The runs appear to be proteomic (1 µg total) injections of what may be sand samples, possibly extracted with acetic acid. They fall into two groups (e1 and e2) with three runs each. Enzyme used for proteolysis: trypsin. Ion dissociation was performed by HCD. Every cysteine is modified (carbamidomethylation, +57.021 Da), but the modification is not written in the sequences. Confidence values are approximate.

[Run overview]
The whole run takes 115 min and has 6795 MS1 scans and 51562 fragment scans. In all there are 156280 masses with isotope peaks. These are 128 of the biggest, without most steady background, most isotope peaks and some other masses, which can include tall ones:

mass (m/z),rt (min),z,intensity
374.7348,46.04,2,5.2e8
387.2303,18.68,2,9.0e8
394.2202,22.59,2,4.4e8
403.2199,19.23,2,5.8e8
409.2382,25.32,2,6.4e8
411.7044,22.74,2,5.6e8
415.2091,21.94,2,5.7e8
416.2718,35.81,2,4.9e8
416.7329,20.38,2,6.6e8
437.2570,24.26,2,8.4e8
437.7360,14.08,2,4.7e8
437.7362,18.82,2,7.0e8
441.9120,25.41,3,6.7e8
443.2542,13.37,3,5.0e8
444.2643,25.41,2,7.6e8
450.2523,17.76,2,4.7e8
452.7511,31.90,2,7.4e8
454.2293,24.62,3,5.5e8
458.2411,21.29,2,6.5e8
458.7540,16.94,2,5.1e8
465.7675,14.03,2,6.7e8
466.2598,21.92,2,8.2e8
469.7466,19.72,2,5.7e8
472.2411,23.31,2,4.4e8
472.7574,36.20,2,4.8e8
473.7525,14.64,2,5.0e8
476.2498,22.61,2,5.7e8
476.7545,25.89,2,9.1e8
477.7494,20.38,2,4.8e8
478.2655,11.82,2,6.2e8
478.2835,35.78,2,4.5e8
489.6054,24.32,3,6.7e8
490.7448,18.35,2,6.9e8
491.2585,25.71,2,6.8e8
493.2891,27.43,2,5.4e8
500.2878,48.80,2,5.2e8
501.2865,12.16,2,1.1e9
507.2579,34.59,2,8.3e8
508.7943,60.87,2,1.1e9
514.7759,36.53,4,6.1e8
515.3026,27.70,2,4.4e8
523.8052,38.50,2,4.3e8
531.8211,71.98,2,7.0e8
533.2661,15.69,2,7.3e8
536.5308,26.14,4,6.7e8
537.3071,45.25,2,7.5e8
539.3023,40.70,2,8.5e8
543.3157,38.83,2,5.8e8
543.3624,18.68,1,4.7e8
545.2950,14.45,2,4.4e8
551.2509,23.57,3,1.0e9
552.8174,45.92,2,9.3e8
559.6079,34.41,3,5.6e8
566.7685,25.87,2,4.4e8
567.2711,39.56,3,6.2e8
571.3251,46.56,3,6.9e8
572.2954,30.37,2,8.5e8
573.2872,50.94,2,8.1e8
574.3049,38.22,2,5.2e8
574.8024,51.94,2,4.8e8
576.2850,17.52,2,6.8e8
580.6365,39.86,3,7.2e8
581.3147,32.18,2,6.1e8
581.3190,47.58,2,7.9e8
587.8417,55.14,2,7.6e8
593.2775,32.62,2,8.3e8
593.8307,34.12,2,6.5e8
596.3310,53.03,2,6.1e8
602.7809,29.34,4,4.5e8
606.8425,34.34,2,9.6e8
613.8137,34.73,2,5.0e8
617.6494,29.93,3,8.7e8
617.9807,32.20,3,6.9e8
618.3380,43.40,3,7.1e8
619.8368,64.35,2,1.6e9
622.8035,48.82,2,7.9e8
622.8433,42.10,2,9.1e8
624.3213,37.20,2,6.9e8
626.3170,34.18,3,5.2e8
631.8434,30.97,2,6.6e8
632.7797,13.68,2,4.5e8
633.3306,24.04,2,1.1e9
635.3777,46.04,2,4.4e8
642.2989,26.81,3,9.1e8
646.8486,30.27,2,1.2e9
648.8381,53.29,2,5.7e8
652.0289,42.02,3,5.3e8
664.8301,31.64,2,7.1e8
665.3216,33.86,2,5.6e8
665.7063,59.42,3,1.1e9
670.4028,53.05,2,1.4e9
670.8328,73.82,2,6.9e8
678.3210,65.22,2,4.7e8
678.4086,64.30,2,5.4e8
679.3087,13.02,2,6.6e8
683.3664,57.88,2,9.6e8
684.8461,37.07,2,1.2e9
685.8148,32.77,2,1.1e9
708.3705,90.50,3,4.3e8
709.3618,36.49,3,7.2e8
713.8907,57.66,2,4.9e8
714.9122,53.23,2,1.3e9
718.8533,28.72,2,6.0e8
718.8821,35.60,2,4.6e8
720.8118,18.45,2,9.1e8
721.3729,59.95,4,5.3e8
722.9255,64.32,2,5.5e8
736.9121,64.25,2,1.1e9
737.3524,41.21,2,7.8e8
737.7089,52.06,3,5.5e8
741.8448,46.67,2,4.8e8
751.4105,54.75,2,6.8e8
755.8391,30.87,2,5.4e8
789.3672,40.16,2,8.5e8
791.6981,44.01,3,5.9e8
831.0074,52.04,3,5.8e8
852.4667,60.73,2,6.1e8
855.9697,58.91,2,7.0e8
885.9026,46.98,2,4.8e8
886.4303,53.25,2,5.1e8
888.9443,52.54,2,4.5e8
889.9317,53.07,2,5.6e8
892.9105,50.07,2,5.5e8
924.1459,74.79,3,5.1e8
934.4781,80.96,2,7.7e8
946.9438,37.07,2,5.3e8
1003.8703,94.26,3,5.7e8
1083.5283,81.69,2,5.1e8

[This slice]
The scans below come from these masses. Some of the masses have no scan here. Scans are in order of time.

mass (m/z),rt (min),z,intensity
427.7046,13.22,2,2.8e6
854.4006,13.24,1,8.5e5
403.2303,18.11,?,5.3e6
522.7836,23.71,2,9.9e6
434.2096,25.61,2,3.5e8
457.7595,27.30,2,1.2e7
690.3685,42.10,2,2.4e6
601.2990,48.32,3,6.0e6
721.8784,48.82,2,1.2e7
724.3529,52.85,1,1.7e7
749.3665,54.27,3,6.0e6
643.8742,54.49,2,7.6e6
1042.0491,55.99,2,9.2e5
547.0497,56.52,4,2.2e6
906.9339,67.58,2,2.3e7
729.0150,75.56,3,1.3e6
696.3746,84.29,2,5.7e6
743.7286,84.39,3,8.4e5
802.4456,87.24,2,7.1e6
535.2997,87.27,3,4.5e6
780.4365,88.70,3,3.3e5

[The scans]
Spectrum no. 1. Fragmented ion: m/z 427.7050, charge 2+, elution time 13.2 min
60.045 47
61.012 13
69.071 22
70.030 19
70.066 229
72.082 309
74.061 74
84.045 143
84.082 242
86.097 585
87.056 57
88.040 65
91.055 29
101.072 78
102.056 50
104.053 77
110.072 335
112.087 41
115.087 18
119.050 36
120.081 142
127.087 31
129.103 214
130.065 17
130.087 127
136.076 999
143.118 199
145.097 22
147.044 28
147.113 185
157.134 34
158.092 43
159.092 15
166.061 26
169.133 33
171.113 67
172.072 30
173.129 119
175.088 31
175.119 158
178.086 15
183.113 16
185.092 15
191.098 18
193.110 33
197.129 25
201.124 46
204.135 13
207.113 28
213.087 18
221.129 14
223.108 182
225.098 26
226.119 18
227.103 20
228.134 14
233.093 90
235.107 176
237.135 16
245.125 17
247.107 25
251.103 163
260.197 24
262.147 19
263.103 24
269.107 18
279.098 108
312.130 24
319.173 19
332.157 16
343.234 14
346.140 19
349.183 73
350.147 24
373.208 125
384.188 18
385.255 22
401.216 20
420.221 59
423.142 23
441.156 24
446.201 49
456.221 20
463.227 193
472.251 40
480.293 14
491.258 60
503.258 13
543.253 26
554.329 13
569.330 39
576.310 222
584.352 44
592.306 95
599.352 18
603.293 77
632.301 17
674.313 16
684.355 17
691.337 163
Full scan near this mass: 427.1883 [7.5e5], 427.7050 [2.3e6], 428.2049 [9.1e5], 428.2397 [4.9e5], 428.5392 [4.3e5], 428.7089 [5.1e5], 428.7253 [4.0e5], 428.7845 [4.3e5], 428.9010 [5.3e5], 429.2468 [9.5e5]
Ranking:
#1 YDINSSR (confidence 99%)
Marked peaks:
* 175.119 = y1 +R
* 349.183 = y3 +SS
* 463.227 = y4 +N
* 576.310 = y5 +I
* 691.337 = y6 +D
* 279.098 = b2 +YD
* 158.092 = y1-NH3
* 245.125 = y2-NH3
* 332.157 = y3-NH3
* 446.201 = y4-NH3
* 674.313 = y6-NH3
* 251.103 = a2
* 60.045 = S immonium
* 86.097 = L/I immonium
* 87.056 = N immonium
* 88.040 = D immonium
* 112.087 = R-NH3 immonium
* 136.076 = Y immonium

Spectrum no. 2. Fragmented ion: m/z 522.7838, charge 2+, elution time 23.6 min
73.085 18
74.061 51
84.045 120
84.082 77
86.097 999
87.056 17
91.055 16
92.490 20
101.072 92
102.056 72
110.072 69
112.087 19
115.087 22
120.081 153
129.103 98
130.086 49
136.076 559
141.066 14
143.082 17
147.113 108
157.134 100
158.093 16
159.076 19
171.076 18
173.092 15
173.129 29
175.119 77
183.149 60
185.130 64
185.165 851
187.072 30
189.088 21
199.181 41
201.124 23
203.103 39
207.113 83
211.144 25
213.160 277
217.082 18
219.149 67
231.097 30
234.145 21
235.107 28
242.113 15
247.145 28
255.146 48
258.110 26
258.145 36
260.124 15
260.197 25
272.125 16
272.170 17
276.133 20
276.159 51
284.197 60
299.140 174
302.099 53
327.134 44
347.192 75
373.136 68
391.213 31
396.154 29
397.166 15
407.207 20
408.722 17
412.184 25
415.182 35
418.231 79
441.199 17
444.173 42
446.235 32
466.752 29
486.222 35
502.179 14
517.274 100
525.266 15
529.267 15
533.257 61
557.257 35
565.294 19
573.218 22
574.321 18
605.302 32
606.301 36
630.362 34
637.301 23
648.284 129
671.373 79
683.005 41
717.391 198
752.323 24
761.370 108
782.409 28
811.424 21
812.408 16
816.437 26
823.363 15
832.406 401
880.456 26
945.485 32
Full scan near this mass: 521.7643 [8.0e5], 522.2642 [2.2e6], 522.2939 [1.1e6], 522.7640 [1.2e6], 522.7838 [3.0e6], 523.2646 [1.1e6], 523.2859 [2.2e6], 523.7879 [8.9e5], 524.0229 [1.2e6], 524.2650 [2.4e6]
Ranking:
#1 VIAIDDAAEK (confidence 99%)
Marked peaks:
* 147.113 = y1 +K
* 276.159 = y2 +E
* 347.192 = y3 +A
* 418.231 = y4 +A
* 533.257 = y5 +D
* 648.284 = y6 +D
* 761.370 = y7 +I
* 832.406 = y8 +A
* 945.485 = y9 +I
* 213.160 = b2 +VI
* 284.197 = b3 +A
* 129.103 = y1-H2O
* 130.086 = y1-NH3
* 258.145 = y2-H2O
* 185.165 = a2
* 115.087 = AA-CO internal
* 143.082 = AA internal
* 157.134 = IA-CO internal
* 159.076 = DA-CO internal
* 185.130 = IA internal
* 187.072 = DA internal
* 258.110 = DAA internal
* 272.125 = AAE internal
* 302.099 = DDA internal
* 373.136 = DDAA internal
* 415.182 = AIDD internal
* 84.045 = E-H2O immonium
* 84.082 = K-NH3 immonium
* 86.097 = L/I immonium
* 102.056 = E immonium

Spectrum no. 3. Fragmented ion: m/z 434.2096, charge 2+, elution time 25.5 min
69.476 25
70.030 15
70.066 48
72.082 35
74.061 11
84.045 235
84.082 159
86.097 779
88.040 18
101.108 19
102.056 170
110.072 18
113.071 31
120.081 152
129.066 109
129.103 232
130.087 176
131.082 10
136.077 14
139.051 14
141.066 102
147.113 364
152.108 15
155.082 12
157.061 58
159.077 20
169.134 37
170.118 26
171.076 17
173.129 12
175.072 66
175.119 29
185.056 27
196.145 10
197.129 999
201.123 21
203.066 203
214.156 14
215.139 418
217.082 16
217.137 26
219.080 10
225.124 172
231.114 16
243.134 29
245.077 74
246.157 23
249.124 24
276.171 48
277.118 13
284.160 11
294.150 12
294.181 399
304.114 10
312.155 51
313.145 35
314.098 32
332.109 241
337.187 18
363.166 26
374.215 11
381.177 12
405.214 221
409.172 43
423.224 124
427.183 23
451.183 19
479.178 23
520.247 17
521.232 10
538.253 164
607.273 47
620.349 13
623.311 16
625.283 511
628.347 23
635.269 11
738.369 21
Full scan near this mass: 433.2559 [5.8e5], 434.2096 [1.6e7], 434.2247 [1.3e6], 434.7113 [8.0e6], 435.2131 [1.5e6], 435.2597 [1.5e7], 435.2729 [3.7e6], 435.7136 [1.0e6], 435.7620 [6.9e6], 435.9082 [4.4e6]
Ranking:
#1 ELSDEFK (confidence 50%)
#2 EISDEFK (confidence 50%)
I/L variants: identical fragment masses.
Marked peaks for the leading candidate:
* 147.113 = y1 +K
* 294.181 = y2 +F
* 423.224 = y3 +E
* 538.253 = y4 +D
* 625.283 = y5 +S
* 313.145 = y5++
* 738.369 = y6 +L
* 243.134 = b2 +EL
* 129.103 = y1-H2O
* 130.087 = y1-NH3
* 276.171 = y2-H2O
* 405.214 = y3-H2O
* 607.273 = y5-H2O
* 225.124 = b2-H2O
* 312.155 = b3-H2O
* 427.183 = b4-H2O
* 102.056 = a1
* 215.139 = a2
* 173.129 = LS-CO internal
* 175.072 = SD-CO internal
* 185.056 = SD-H2O internal
* 201.123 = LS internal
* 203.066 = SD internal
* 217.082 = DE-CO internal
* 245.077 = DE internal
* 249.124 = EF-CO internal
* 277.118 = EF internal
* 314.098 = SDE-H2O internal
* 332.109 = SDE internal
* 479.178 = SDEF internal
* 84.045 = E-H2O immonium
* 84.082 = K-NH3 immonium
* 86.097 = L/I immonium
* 88.040 = D immonium
* 101.108 = K immonium
* 120.081 = F immonium

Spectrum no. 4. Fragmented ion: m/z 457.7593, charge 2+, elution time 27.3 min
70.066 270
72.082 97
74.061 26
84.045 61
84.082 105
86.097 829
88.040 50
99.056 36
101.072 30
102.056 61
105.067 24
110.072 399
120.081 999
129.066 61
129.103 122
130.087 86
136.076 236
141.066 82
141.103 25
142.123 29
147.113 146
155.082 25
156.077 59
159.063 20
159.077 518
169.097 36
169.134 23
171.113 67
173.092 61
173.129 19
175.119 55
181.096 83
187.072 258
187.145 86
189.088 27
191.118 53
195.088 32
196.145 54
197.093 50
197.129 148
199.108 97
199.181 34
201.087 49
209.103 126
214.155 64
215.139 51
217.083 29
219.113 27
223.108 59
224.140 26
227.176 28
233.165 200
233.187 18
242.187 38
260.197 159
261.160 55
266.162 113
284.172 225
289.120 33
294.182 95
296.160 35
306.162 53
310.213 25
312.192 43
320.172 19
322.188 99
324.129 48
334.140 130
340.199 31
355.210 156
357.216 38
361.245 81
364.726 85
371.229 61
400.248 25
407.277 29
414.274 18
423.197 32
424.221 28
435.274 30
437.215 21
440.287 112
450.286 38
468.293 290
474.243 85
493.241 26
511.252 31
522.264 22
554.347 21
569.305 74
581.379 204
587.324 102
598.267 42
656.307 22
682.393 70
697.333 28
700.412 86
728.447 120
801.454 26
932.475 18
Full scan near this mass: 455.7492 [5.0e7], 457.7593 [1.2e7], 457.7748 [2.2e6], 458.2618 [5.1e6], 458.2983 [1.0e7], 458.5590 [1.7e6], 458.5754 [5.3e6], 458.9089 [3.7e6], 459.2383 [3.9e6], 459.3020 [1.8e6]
Ranking:
#1 DAFILAHK (confidence 99%)
Marked peaks:
* 147.113 = y1 +K
* 284.172 = y2 +H
* 355.210 = y3 +A
* 468.293 = y4 +L
* 581.379 = y5 +I
* 728.447 = y6 +F
* 364.726 = y6++
* 400.248 = y7++ +A
* 187.072 = b2 +DA
* 334.140 = b3 +F
* 129.103 = y1-H2O
* 130.087 = y1-NH3
* 266.162 = y2-H2O
* 450.286 = y4-H2O
* 88.040 = a1
* 159.077 = a2
* 191.118 = AF-CO internal
* 199.181 = IL-CO internal
* 209.103 = AH internal
* 219.113 = AF internal
* 227.176 = IL internal
* 233.165 = FI-CO internal
* 261.160 = FI internal
* 322.188 = LAH internal
* 435.274 = ILAH internal
* 84.082 = K-NH3 immonium
* 86.097 = L/I immonium
* 110.072 = H immonium
* 120.081 = F immonium

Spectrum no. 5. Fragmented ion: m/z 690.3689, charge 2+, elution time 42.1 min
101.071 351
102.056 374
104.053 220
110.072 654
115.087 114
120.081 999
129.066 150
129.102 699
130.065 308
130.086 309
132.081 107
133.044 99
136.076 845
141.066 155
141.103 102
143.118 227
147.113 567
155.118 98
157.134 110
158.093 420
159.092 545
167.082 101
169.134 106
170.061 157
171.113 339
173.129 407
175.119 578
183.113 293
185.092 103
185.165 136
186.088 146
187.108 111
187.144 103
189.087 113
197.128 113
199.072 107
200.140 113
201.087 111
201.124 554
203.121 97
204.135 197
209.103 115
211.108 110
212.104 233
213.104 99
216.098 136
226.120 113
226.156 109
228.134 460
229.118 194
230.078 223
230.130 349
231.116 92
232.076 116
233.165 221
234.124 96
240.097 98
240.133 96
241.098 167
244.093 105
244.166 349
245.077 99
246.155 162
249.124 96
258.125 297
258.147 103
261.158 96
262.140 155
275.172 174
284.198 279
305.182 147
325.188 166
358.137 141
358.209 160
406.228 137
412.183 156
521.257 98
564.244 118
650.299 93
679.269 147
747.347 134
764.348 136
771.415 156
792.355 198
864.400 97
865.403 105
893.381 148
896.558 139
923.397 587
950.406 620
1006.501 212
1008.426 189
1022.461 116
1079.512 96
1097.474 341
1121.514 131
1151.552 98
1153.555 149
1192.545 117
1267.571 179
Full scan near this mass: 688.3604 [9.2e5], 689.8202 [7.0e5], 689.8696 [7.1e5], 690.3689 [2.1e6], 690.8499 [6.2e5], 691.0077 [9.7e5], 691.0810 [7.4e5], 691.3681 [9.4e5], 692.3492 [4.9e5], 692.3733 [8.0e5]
Ranking:
#1 (pyro)-QGAEDPNLVVVAGK (confidence 90%)
Marked peaks:
* 147.113 = y1 +K
* 204.135 = y2 +G
* 275.172 = y3 +A
* 896.558 = y9
* 240.097 = b3 +(pyro)-QGA
* 129.102 = y1-H2O
* 130.086 = y1-NH3
* 187.108 = y2-NH3
* 258.147 = y3-NH3
* 141.066 = a2
* 212.104 = a3
* 101.071 = Q immonium
* 102.056 = E immonium
Probable co-eluting peptide: GANDVMLDEMER [z=2] - b2 129.066, y1 175.119, b4 358.137, y4 564.244, y5 679.269, y6 792.355, y7 923.397, y8 1022.461

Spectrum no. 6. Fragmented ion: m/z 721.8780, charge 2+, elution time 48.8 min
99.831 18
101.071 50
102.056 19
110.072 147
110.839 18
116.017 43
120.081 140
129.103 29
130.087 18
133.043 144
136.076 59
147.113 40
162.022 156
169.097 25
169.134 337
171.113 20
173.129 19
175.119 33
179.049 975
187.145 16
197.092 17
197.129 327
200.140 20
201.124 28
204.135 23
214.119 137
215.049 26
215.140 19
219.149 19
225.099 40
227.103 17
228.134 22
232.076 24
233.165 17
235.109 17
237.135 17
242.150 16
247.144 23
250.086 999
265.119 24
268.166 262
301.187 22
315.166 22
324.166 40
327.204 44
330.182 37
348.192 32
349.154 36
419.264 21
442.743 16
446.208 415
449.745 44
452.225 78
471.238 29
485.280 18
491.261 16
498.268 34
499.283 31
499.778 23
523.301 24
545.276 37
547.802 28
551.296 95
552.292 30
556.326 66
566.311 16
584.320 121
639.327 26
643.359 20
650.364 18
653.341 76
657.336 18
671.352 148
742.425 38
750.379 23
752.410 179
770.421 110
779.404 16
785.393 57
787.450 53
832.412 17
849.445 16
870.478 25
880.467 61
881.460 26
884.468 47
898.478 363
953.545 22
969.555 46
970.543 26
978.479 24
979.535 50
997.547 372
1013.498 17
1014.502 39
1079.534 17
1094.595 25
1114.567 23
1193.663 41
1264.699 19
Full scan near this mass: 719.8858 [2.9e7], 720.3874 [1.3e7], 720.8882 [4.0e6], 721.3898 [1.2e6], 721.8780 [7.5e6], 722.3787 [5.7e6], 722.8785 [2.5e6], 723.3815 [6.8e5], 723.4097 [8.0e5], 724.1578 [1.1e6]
Ranking:
#1 ISFVHSVQVPVAC (confidence 99%)
Marked peaks:
* 179.049 = y1 +C
* 250.086 = y2 +A
* 349.154 = y3 +V
* 446.208 = y4 +P
* 545.276 = y5 +V
* 201.124 = b2 +IS
* 348.192 = b3 +F
* 584.320 = b5 +VH
* 671.352 = b6 +S
* 770.421 = b7 +V
* 898.478 = b8 +Q
* 449.745 = b8++
* 997.547 = b9 +V
* 499.283 = b9++
* 1094.595 = b10 +P
* 547.802 = b10++
* 1193.663 = b11 +V
* 1264.699 = b12 +A
* 232.076 = y2-H2O
* 978.479 = y9-H2O
* 330.182 = b3-H2O
* 566.311 = b5-H2O
* 653.341 = b6-H2O
* 752.410 = b7-H2O
* 880.467 = b8-H2O
* 881.460 = b8-NH3
* 979.535 = b9-H2O
* 173.129 = a2
* 556.326 = a5
* 643.359 = a6
* 742.425 = a7
* 969.555 = a9
* 169.134 = VP-CO internal
* 171.113 = VA internal
* 197.129 = VP internal
* 200.140 = VQ-CO internal
* 219.149 = FV-CO internal
* 225.099 = HS internal
* 228.134 = VQ internal
* 235.109 = SF internal
* 237.135 = VH internal
* 247.144 = FV internal
* 268.166 = PVA internal
* 315.166 = SVQ internal
* 324.166 = VHS internal
* 327.204 = VQV internal
* 452.225 = HSVQ internal
* 471.238 = SFVH internal
* 101.071 = Q immonium
* 110.072 = H immonium
* 120.081 = F immonium
* 133.043 = C(cam) immonium

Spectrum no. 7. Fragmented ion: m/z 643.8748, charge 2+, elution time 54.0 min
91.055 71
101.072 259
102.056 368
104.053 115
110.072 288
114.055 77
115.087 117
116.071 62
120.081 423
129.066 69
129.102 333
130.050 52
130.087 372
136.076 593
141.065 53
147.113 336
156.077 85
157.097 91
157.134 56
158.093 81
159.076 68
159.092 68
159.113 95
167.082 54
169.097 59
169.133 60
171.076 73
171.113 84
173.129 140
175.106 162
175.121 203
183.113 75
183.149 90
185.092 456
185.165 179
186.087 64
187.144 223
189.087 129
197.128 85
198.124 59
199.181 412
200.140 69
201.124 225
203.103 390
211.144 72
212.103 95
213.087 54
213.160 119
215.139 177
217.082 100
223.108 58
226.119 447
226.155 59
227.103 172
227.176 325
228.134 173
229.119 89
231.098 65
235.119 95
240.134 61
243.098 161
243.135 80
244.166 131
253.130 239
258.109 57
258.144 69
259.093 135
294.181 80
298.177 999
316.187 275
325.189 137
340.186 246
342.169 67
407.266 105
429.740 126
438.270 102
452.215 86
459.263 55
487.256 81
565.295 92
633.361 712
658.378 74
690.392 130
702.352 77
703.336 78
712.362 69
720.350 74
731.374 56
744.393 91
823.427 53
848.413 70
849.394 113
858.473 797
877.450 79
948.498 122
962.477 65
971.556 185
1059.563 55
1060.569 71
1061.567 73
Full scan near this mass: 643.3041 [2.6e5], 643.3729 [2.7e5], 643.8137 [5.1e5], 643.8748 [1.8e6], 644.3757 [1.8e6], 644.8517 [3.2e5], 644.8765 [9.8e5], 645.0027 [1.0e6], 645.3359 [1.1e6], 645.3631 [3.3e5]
Ranking:
#1 TTILPQPELFK (confidence 99%)
Marked peaks:
* 147.113 = y1 +K
* 294.181 = y2 +F
* 407.266 = y3 +L
* 633.361 = y5 +PE
* 858.473 = y7 +PQ
* 429.740 = y7++
* 971.556 = y8 +L
* 203.103 = b2 +TT
* 316.187 = b3 +I
* 129.102 = y1-H2O
* 130.087 = y1-NH3
* 744.393 = y6-NH3
* 185.092 = b2-H2O
* 298.177 = b3-H2O
* 175.106 = a2
* 340.186 = PEL internal
* 452.215 = PQPE internal
* 487.256 = PELF internal
* 565.295 = PQPEL internal
* 101.072 = Q immonium
* 102.056 = E immonium
* 120.081 = F immonium

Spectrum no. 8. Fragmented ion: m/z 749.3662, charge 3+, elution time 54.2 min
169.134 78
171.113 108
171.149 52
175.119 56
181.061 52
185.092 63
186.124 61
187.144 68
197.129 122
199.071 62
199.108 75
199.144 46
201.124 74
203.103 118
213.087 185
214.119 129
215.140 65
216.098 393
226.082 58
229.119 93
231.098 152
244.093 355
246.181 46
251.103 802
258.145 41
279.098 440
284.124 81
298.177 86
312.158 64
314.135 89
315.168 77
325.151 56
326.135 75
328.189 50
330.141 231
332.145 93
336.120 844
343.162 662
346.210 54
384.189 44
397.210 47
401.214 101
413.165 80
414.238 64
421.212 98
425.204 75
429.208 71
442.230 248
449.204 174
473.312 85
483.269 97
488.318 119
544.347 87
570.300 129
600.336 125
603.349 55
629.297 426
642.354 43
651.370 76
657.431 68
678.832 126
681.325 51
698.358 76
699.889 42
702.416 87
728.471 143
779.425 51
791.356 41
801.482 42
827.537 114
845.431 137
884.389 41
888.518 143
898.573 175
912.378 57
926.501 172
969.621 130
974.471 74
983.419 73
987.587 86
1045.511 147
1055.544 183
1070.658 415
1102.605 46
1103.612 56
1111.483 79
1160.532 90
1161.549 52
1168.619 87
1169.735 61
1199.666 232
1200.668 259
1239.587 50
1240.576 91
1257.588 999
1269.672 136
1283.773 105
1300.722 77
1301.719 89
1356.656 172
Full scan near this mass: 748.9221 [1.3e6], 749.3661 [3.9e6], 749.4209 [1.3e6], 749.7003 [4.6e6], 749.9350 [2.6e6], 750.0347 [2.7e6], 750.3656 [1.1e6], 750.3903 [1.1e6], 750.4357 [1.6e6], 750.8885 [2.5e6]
Ranking:
#1 DYGLVNEVVPDAEFQSHAQK (confidence 99%)
Marked peaks:
* 346.210 = y3 +AQK
* 483.269 = y4 +H
* 570.300 = y5 +S
* 698.358 = y6 +Q
* 845.431 = y7 +F
* 974.471 = y8 +E
* 1045.511 = y9 +A
* 1160.532 = y10 +D
* 1257.588 = y11 +P
* 629.297 = y11++
* 1356.656 = y12 +V
* 678.832 = y12++
* 279.098 = b2 +DY
* 336.120 = b3 +G
* 449.204 = b4 +L
* 791.356 = b7 +VNE
* 258.145 = y2-NH3
* 1239.587 = y11-H2O
* 251.103 = a2
* 421.212 = a4
* 284.124 = PDA internal
* 312.158 = VPD internal
* 325.151 = VNE-H2O internal
* 328.189 = EVV internal
* 343.162 = VNE internal
* 413.165 = PDAE internal
* 442.230 = VNEV internal
Probable co-eluting peptide: VPTPDVSVVDLTVR [z=2] - y1 175.119, b2 197.129, b3 298.177, y4 488.318, y5 603.349, y6 702.416, y7 801.482, y8 888.518, y9 987.587, y10 1102.605, y11 1199.666

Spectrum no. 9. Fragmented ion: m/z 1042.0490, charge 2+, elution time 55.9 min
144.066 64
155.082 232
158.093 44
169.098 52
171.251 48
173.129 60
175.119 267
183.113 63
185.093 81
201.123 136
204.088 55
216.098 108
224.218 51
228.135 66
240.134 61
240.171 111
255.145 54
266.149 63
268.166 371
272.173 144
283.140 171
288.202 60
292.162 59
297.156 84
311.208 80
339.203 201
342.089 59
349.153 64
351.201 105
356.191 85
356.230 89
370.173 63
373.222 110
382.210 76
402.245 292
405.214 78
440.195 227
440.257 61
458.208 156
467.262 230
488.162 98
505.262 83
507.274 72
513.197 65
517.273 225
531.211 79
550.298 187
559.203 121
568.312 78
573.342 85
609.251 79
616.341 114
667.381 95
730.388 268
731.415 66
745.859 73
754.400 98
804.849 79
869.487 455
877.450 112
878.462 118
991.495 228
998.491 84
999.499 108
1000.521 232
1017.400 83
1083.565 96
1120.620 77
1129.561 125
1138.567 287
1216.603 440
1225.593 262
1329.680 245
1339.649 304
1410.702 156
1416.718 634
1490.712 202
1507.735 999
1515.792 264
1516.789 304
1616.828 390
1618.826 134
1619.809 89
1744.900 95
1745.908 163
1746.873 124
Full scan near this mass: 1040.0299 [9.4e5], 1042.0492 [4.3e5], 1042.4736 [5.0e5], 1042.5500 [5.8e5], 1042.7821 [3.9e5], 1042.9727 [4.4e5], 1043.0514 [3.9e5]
Ranking:
#1 PGIAQTVSLSEMPAQSLTPR (confidence 99%)
Marked peaks:
* 175.119 = y1 +R
* 272.173 = y2 +P
* 373.222 = y3 +T
* 573.342 = y5 +SL
* 869.487 = y8 +PAQ
* 1000.521 = y9 +M
* 1129.561 = y10 +E
* 1216.603 = y11 +S
* 1329.680 = y12 +L
* 1416.718 = y13 +S
* 1515.792 = y14 +V
* 1616.828 = y15 +T
* 1744.900 = y16 +Q
* 155.082 = b2 +PG
* 268.166 = b3 +I
* 339.203 = b4 +A
* 467.262 = b5 +Q
* 568.312 = b6 +T
* 667.381 = b7 +V
* 754.400 = b8 +S
* 1083.565 = b11 +LSE
* 158.093 = y1-NH3
* 255.145 = y2-NH3
* 356.191 = y3-NH3
* 550.298 = b6-H2O
* 240.171 = a3
* 311.208 = a4
* 169.098 = PA internal
* 173.129 = TV-CO internal
* 183.113 = TV-H2O internal
* 201.123 = TV internal
* 216.098 = QS internal
* 297.156 = PAQ internal
* 1516.789 = y14 iso1
* 1745.908 = y16 iso1

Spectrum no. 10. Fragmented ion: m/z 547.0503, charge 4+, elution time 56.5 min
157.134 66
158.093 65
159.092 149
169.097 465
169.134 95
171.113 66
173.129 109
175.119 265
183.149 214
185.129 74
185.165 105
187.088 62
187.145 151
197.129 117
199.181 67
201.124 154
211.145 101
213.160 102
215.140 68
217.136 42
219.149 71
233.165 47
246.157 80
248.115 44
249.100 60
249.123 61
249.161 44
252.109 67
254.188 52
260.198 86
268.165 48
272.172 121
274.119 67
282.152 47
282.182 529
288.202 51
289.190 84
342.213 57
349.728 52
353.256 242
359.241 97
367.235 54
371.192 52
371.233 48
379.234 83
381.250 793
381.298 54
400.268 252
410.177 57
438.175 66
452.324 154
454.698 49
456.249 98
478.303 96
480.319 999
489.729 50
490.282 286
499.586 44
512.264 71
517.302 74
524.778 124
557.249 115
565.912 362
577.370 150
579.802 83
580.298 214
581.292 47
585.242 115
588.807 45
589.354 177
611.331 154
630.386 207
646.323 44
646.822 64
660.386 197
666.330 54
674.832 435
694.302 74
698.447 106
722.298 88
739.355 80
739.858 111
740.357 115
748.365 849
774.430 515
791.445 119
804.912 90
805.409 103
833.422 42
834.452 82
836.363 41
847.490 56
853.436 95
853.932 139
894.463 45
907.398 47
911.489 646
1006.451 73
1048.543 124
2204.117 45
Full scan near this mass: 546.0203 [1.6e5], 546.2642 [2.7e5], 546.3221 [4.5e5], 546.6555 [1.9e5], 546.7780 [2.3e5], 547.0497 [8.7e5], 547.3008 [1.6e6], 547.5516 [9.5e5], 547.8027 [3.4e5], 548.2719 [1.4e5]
Ranking:
#1 PAIVVPIFGDQHHNAVMLAR (confidence 99%)
Marked peaks:
* 175.119 = y1 +R
* 246.157 = y2 +A
* 359.241 = y3 +L
* 490.282 = y4 +M
* 589.354 = y5 +V
* 660.386 = y6 +A
* 774.430 = y7 +N
* 911.489 = y8 +H
* 456.249 = y8++
* 1048.543 = y9 +H
* 524.778 = y9++
* 588.807 = y10++ +Q
* 646.323 = y11++ +D
* 674.832 = y12++ +G
* 748.365 = y13++ +F
* 804.912 = y14++ +I
* 853.436 = y15++ +P
* 169.097 = b2 +PA
* 282.182 = b3 +I
* 381.250 = b4 +V
* 480.319 = b5 +V
* 577.370 = b6 +P
* 158.093 = y1-NH3
* 342.213 = y3-NH3
* 894.463 = y8-NH3
* 580.298 = y10-NH3++
* 739.355 = y13-H2O++
* 739.858 = y13-NH3++
* 254.188 = a3
* 353.256 = a4
* 452.324 = a5
* 157.134 = AI-CO internal
* 169.134 = VP-CO internal
* 171.113 = AV internal
* 183.149 = PI-CO internal
* 185.129 = AI internal
* 185.165 = IV-CO internal
* 197.129 = VP internal
* 211.145 = PI internal
* 213.160 = IV internal
* 252.109 = HN internal
* 438.175 = GDQH internal
* 646.822 = y11++ iso1
* 740.357 = y13-NH3++ iso1
* 805.409 = y14++ iso1
* 853.932 = y15++ iso1

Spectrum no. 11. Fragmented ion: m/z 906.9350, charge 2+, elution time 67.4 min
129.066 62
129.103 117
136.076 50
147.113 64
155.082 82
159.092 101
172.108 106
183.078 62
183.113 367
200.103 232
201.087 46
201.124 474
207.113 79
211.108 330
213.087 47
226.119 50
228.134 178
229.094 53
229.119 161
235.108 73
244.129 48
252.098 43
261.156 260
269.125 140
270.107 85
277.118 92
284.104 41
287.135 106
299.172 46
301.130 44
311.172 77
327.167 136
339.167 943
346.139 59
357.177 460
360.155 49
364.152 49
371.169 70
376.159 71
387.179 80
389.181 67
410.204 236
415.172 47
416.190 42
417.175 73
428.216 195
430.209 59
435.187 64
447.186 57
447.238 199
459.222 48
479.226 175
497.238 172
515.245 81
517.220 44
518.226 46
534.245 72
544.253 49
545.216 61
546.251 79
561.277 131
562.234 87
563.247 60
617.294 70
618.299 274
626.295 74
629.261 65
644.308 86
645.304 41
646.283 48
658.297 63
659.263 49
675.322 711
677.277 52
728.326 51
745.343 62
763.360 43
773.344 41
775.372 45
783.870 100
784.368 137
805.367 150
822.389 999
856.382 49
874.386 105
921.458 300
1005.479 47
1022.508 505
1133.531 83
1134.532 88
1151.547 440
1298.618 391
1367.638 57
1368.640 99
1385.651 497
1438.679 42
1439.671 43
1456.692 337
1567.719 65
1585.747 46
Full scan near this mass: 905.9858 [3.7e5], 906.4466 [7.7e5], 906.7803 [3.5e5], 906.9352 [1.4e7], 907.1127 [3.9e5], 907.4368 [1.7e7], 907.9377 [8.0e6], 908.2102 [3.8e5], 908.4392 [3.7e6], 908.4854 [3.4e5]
Ranking:
#1 EVQASFETVFGGNWNK (confidence 99%)
Marked peaks:
* 147.113 = y1 +K
* 261.156 = y2 +N
* 447.238 = y3 +W
* 561.277 = y4 +N
* 618.299 = y5 +G
* 675.322 = y6 +G
* 822.389 = y7 +F
* 921.458 = y8 +V
* 1022.508 = y9 +T
* 1151.547 = y10 +E
* 1298.618 = y11 +F
* 1385.651 = y12 +S
* 1456.692 = y13 +A
* 229.119 = b2 +EV
* 357.177 = b3 +Q
* 428.216 = b4 +A
* 515.245 = b5 +S
* 129.103 = y1-H2O
* 244.129 = y2-NH3
* 430.209 = y3-NH3
* 544.253 = y4-NH3
* 658.297 = y6-NH3
* 805.367 = y7-NH3
* 1005.479 = y9-NH3
* 1133.531 = y10-H2O
* 1134.532 = y10-NH3
* 1367.638 = y12-H2O
* 1438.679 = y13-H2O
* 1439.671 = y13-NH3
* 1567.719 = y14-NH3
* 783.870 = y14-H2O++
* 784.368 = y14-NH3++
* 211.108 = b2-H2O
* 339.167 = b3-H2O
* 410.204 = b4-H2O
* 497.238 = b5-H2O
* 644.308 = b6-H2O
* 773.344 = b7-H2O
* 201.124 = a2
* 172.108 = QA-CO internal
* 200.103 = QA internal
* 207.113 = SF-CO internal
* 228.134 = VQ internal
* 229.094 = GGN internal
* 235.108 = SF internal
* 269.125 = QAS-H2O internal
* 277.118 = FE internal
* 287.135 = QAS internal
* 299.172 = VQA internal
* 301.130 = NW internal
* 346.139 = SFE-H2O internal
* 364.152 = SFE internal
* 376.159 = FGGN internal
* 415.172 = NWN internal
* 435.187 = ASFE internal
* 159.092 = W immonium

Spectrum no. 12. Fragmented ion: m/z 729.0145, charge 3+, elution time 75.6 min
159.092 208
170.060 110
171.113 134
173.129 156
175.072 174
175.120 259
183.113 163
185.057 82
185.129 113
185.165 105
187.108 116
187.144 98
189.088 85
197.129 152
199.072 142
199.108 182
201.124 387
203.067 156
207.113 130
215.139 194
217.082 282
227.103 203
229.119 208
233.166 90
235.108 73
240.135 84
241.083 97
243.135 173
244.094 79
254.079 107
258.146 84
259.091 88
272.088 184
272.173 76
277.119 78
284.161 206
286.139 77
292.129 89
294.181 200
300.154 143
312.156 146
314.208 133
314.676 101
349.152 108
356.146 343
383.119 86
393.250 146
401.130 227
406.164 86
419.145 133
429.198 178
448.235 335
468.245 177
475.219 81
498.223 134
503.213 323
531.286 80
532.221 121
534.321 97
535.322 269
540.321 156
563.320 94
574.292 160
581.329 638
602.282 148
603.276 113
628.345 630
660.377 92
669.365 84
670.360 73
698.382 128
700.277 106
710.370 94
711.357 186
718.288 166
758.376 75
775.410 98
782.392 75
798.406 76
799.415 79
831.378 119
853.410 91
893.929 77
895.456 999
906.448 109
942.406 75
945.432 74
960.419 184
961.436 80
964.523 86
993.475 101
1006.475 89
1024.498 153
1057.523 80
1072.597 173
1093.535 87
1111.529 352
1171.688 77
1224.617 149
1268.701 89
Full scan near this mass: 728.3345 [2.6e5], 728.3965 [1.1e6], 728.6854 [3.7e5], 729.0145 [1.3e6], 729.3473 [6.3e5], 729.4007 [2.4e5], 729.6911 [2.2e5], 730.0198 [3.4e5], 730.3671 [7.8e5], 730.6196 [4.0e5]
Ranking:
#1 DSSEIDALEISEPEEFVFK as its M+1 isotope (confidence 99%)
Marked peaks:
* 294.181 = y2 +FK
* 393.250 = y3 +V
* 197.129 = y3++
* 540.321 = y4 +F
* 669.365 = y5 +E
* 798.406 = y6 +E
* 895.456 = y7 +P
* 448.235 = y7++
* 1024.498 = y8 +E
* 1111.529 = y9 +S
* 1224.617 = y10 +I
* 203.067 = b2 +DS
* 419.145 = b4 +SE
* 532.221 = b5 +I
* 718.288 = b7 +DA
* 831.378 = b8 +L
* 960.419 = b9 +E
* 1006.475 = y8-H2O
* 1093.535 = y9-H2O
* 185.057 = b2-H2O
* 272.088 = b3-H2O
* 401.130 = b4-H2O
* 700.277 = b7-H2O
* 942.406 = b9-H2O
* 175.072 = a2
* 300.154 = IDA internal
* 356.146 = EPE internal
* 406.164 = EEF internal
* 429.198 = EIDA internal
* 503.213 = PEEF internal
* 602.282 = PEEFV internal
* 799.415 = y6 iso1

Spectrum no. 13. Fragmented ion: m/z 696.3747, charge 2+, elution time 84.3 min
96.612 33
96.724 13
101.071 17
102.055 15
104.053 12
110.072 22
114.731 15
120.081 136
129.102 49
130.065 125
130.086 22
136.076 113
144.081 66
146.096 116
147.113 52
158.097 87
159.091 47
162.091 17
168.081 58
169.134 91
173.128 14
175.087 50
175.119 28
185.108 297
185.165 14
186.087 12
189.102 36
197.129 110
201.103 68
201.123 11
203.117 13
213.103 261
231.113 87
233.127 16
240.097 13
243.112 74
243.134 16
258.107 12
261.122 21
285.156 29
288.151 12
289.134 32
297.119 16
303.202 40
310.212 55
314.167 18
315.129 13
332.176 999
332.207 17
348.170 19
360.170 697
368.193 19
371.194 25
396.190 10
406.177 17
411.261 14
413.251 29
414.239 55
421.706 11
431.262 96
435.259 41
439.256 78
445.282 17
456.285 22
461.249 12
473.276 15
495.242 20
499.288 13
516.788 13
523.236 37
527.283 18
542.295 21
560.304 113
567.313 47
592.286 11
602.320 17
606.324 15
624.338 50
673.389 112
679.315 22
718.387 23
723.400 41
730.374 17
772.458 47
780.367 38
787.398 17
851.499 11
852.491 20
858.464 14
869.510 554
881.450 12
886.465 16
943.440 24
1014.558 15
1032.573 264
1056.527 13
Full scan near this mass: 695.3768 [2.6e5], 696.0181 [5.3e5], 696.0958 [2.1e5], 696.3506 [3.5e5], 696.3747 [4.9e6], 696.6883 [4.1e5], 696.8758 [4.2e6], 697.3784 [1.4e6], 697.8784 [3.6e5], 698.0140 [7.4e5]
Ranking:
#1 (+26)-FWYPVIEQGVK (confidence 75%)
#2 something unlisted (confidence 25%)
Marked peaks:
* 147.113 = y1 +K
* 303.202 = y3 +GV
* 431.262 = y4 +Q
* 560.304 = y5 +E
* 673.389 = y6 +I
* 772.458 = y7 +V
* 869.510 = y8 +P
* 435.259 = y8++
* 1032.573 = y9 +Y
* 516.788 = y9++
* 360.170 = b2 +(+26)-FW
* 523.236 = b3 +Y
* 129.102 = y1-H2O
* 130.086 = y1-NH3
* 413.251 = y4-H2O
* 414.239 = y4-NH3
* 542.295 = y5-H2O
* 851.499 = y8-H2O
* 852.491 = y8-NH3
* 1014.558 = y9-H2O
* 146.096 = a1
* 332.176 = a2
* 495.242 = a3
* 169.134 = PV-CO internal
* 186.087 = QG internal
* 197.129 = PV internal
* 233.127 = YP-CO internal
* 240.097 = EQ-H2O internal
* 243.134 = IE internal
* 258.107 = EQ internal
* 261.122 = YP internal
* 285.156 = QGV internal
* 297.119 = EQG-H2O internal
* 310.212 = PVI internal
* 315.129 = EQG internal
* 371.194 = IEQ internal
* 439.256 = PVIE internal
* 473.276 = YPVI internal
* 567.313 = PVIEQ internal
* 624.338 = PVIEQG internal
* 101.071 = Q immonium
* 102.055 = E immonium
* 120.081 = F immonium
* 136.076 = Y immonium
* 159.091 = W immonium

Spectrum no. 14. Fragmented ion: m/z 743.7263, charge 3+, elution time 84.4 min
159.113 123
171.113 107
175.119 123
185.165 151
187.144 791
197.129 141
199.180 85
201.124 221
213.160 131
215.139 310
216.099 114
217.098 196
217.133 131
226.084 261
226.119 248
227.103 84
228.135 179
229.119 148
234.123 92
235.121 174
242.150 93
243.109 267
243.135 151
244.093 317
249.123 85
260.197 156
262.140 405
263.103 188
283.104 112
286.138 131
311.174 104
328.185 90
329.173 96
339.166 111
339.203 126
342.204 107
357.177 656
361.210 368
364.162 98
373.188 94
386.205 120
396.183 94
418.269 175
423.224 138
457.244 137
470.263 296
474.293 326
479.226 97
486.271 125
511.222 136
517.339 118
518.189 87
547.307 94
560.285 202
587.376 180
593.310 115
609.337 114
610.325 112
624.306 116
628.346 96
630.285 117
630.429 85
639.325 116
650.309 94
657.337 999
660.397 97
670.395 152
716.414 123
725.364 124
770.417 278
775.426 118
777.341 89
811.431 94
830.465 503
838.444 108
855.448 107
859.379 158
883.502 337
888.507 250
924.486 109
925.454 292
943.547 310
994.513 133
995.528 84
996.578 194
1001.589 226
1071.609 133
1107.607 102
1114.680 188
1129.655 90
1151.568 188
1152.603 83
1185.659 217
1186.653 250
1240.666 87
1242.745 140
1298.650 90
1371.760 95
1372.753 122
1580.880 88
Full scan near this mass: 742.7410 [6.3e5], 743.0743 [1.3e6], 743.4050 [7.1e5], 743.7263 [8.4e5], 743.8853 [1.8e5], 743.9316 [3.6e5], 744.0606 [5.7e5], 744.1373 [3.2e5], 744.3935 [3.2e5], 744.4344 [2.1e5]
Ranking:
#1 FDGTNLEVLDQLLLPHEFK as its M+1 isotope (confidence 95%)
Marked peaks:
* 423.224 = y3 +EFK
* 560.285 = y4 +H
* 657.337 = y5 +P
* 329.173 = y5++
* 770.417 = y6 +L
* 883.502 = y7 +L
* 996.578 = y8 +L
* 1580.880 = y13
* 263.103 = b2 +FD
* 777.341 = b7
* 639.325 = y5-H2O
* 1107.607 = y9-NH3
* 518.189 = b5-NH3
* 630.285 = b6-H2O
* 859.379 = b8-NH3

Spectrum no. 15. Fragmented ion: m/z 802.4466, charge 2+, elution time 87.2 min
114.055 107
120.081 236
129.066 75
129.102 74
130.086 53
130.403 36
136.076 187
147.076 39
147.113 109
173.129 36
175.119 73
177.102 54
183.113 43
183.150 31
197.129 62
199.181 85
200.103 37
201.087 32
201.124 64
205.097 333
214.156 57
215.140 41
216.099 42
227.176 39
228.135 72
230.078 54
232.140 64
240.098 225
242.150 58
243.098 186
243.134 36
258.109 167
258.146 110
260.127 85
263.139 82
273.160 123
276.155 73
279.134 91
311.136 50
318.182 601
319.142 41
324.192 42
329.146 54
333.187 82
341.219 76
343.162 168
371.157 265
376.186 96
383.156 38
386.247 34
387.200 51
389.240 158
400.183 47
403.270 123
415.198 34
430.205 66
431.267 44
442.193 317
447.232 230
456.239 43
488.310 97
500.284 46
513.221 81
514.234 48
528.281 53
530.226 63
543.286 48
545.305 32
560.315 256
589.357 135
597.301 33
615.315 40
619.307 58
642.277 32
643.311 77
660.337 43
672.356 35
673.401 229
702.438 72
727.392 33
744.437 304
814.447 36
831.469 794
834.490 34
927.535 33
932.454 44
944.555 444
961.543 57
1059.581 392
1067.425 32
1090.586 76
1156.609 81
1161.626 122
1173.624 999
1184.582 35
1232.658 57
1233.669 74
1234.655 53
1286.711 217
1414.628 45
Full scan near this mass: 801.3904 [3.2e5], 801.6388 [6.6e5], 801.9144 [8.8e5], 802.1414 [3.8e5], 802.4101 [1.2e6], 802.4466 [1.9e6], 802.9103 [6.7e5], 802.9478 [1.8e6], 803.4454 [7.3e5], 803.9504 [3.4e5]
Ranking:
#1 FGLINDLSALLNTGR (confidence 99%)
Marked peaks:
* 175.119 = y1 +R
* 232.140 = y2 +G
* 333.187 = y3 +T
* 447.232 = y4 +N
* 560.315 = y5 +L
* 673.401 = y6 +L
* 744.437 = y7 +A
* 831.469 = y8 +S
* 944.555 = y9 +L
* 1059.581 = y10 +D
* 1173.624 = y11 +N
* 1286.711 = y12 +I
* 205.097 = b2 +FG
* 318.182 = b3 +L
* 431.267 = b4 +I
* 545.305 = b5 +N
* 660.337 = b6 +D
* 430.205 = y4-NH3
* 543.286 = y5-NH3
* 814.447 = y8-NH3
* 927.535 = y9-NH3
* 528.281 = b5-NH3
* 643.311 = b6-NH3
* 177.102 = a2
* 403.270 = a4
* 173.129 = LS-CO internal
* 183.113 = LS-H2O internal
* 199.181 = LI-CO internal
* 201.124 = LS internal
* 216.099 = NT internal
* 227.176 = LI internal
* 228.135 = IN internal
* 230.078 = ND internal
* 341.219 = LIN internal
* 343.162 = IND internal
* 120.081 = F immonium

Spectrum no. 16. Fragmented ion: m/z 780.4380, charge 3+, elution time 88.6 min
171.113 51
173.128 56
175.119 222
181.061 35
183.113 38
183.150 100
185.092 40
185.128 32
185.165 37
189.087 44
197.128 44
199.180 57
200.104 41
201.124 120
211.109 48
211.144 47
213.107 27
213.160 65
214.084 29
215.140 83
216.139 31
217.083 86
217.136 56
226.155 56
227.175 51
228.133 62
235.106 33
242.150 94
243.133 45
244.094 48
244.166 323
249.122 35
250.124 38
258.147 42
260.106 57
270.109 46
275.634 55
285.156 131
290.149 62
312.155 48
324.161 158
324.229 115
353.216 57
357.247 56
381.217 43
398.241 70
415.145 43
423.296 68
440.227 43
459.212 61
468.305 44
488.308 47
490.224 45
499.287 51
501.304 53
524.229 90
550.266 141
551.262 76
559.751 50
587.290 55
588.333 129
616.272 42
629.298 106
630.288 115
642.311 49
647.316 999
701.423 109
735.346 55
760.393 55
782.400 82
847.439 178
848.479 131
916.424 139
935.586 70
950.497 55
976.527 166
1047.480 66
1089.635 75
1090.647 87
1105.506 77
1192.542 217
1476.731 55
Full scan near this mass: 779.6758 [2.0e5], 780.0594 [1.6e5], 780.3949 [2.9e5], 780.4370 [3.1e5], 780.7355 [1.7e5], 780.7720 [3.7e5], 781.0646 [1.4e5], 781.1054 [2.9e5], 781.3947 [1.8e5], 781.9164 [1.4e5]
Ranking:
#1 LNGLITPILVISEESLPPYDR (confidence 99%)
Marked peaks:
* 175.119 = y1 +R
* 290.149 = y2 +D
* 550.266 = y4 +PY
* 275.634 = y4++
* 647.316 = y5 +P
* 324.161 = y5++
* 760.393 = y6 +L
* 847.439 = y7 +S
* 1105.506 = y9 +EE
* 1192.542 = y10 +S
* 228.133 = b2 +LN
* 285.156 = b3 +G
* 398.241 = b4 +L
* 935.586 = b9
* 629.298 = y5-H2O
* 630.288 = y5-NH3
* 211.109 = b2-NH3
* 381.217 = b4-NH3
* 324.229 = PIL internal
* 423.296 = PILV internal
* 459.212 = ISEE internal

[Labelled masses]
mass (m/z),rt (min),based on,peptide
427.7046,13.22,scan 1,YDINSSR
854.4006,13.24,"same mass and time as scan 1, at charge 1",YDINSSR
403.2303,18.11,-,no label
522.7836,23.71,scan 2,VIAIDDAAEK
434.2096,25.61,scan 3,ELSDEFK (I or L uncertain)
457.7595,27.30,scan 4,DAFILAHK
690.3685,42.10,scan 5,(pyro)-QGAEDPNLVVVAGK
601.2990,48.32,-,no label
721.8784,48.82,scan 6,ISFVHSVQVPVAC
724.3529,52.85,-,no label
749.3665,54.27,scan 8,DYGLVNEVVPDAEFQSHAQK
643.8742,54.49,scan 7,TTILPQPELFK
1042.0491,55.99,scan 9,PGIAQTVSLSEMPAQSLTPR
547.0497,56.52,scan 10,PAIVVPIFGDQHHNAVMLAR
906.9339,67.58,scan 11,EVQASFETVFGGNWNK
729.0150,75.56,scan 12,DSSEIDALEISEPEEFVFK as its M+1 isotope
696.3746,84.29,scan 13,(+26)-FWYPVIEQGVK (uncertain)
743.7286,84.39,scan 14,FDGTNLEVLDQLLLPHEFK as its M+1 isotope
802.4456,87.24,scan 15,FGLINDLSALLNTGR
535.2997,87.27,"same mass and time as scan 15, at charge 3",FGLINDLSALLNTGR
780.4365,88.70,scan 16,LNGLITPILVISEESLPPYDR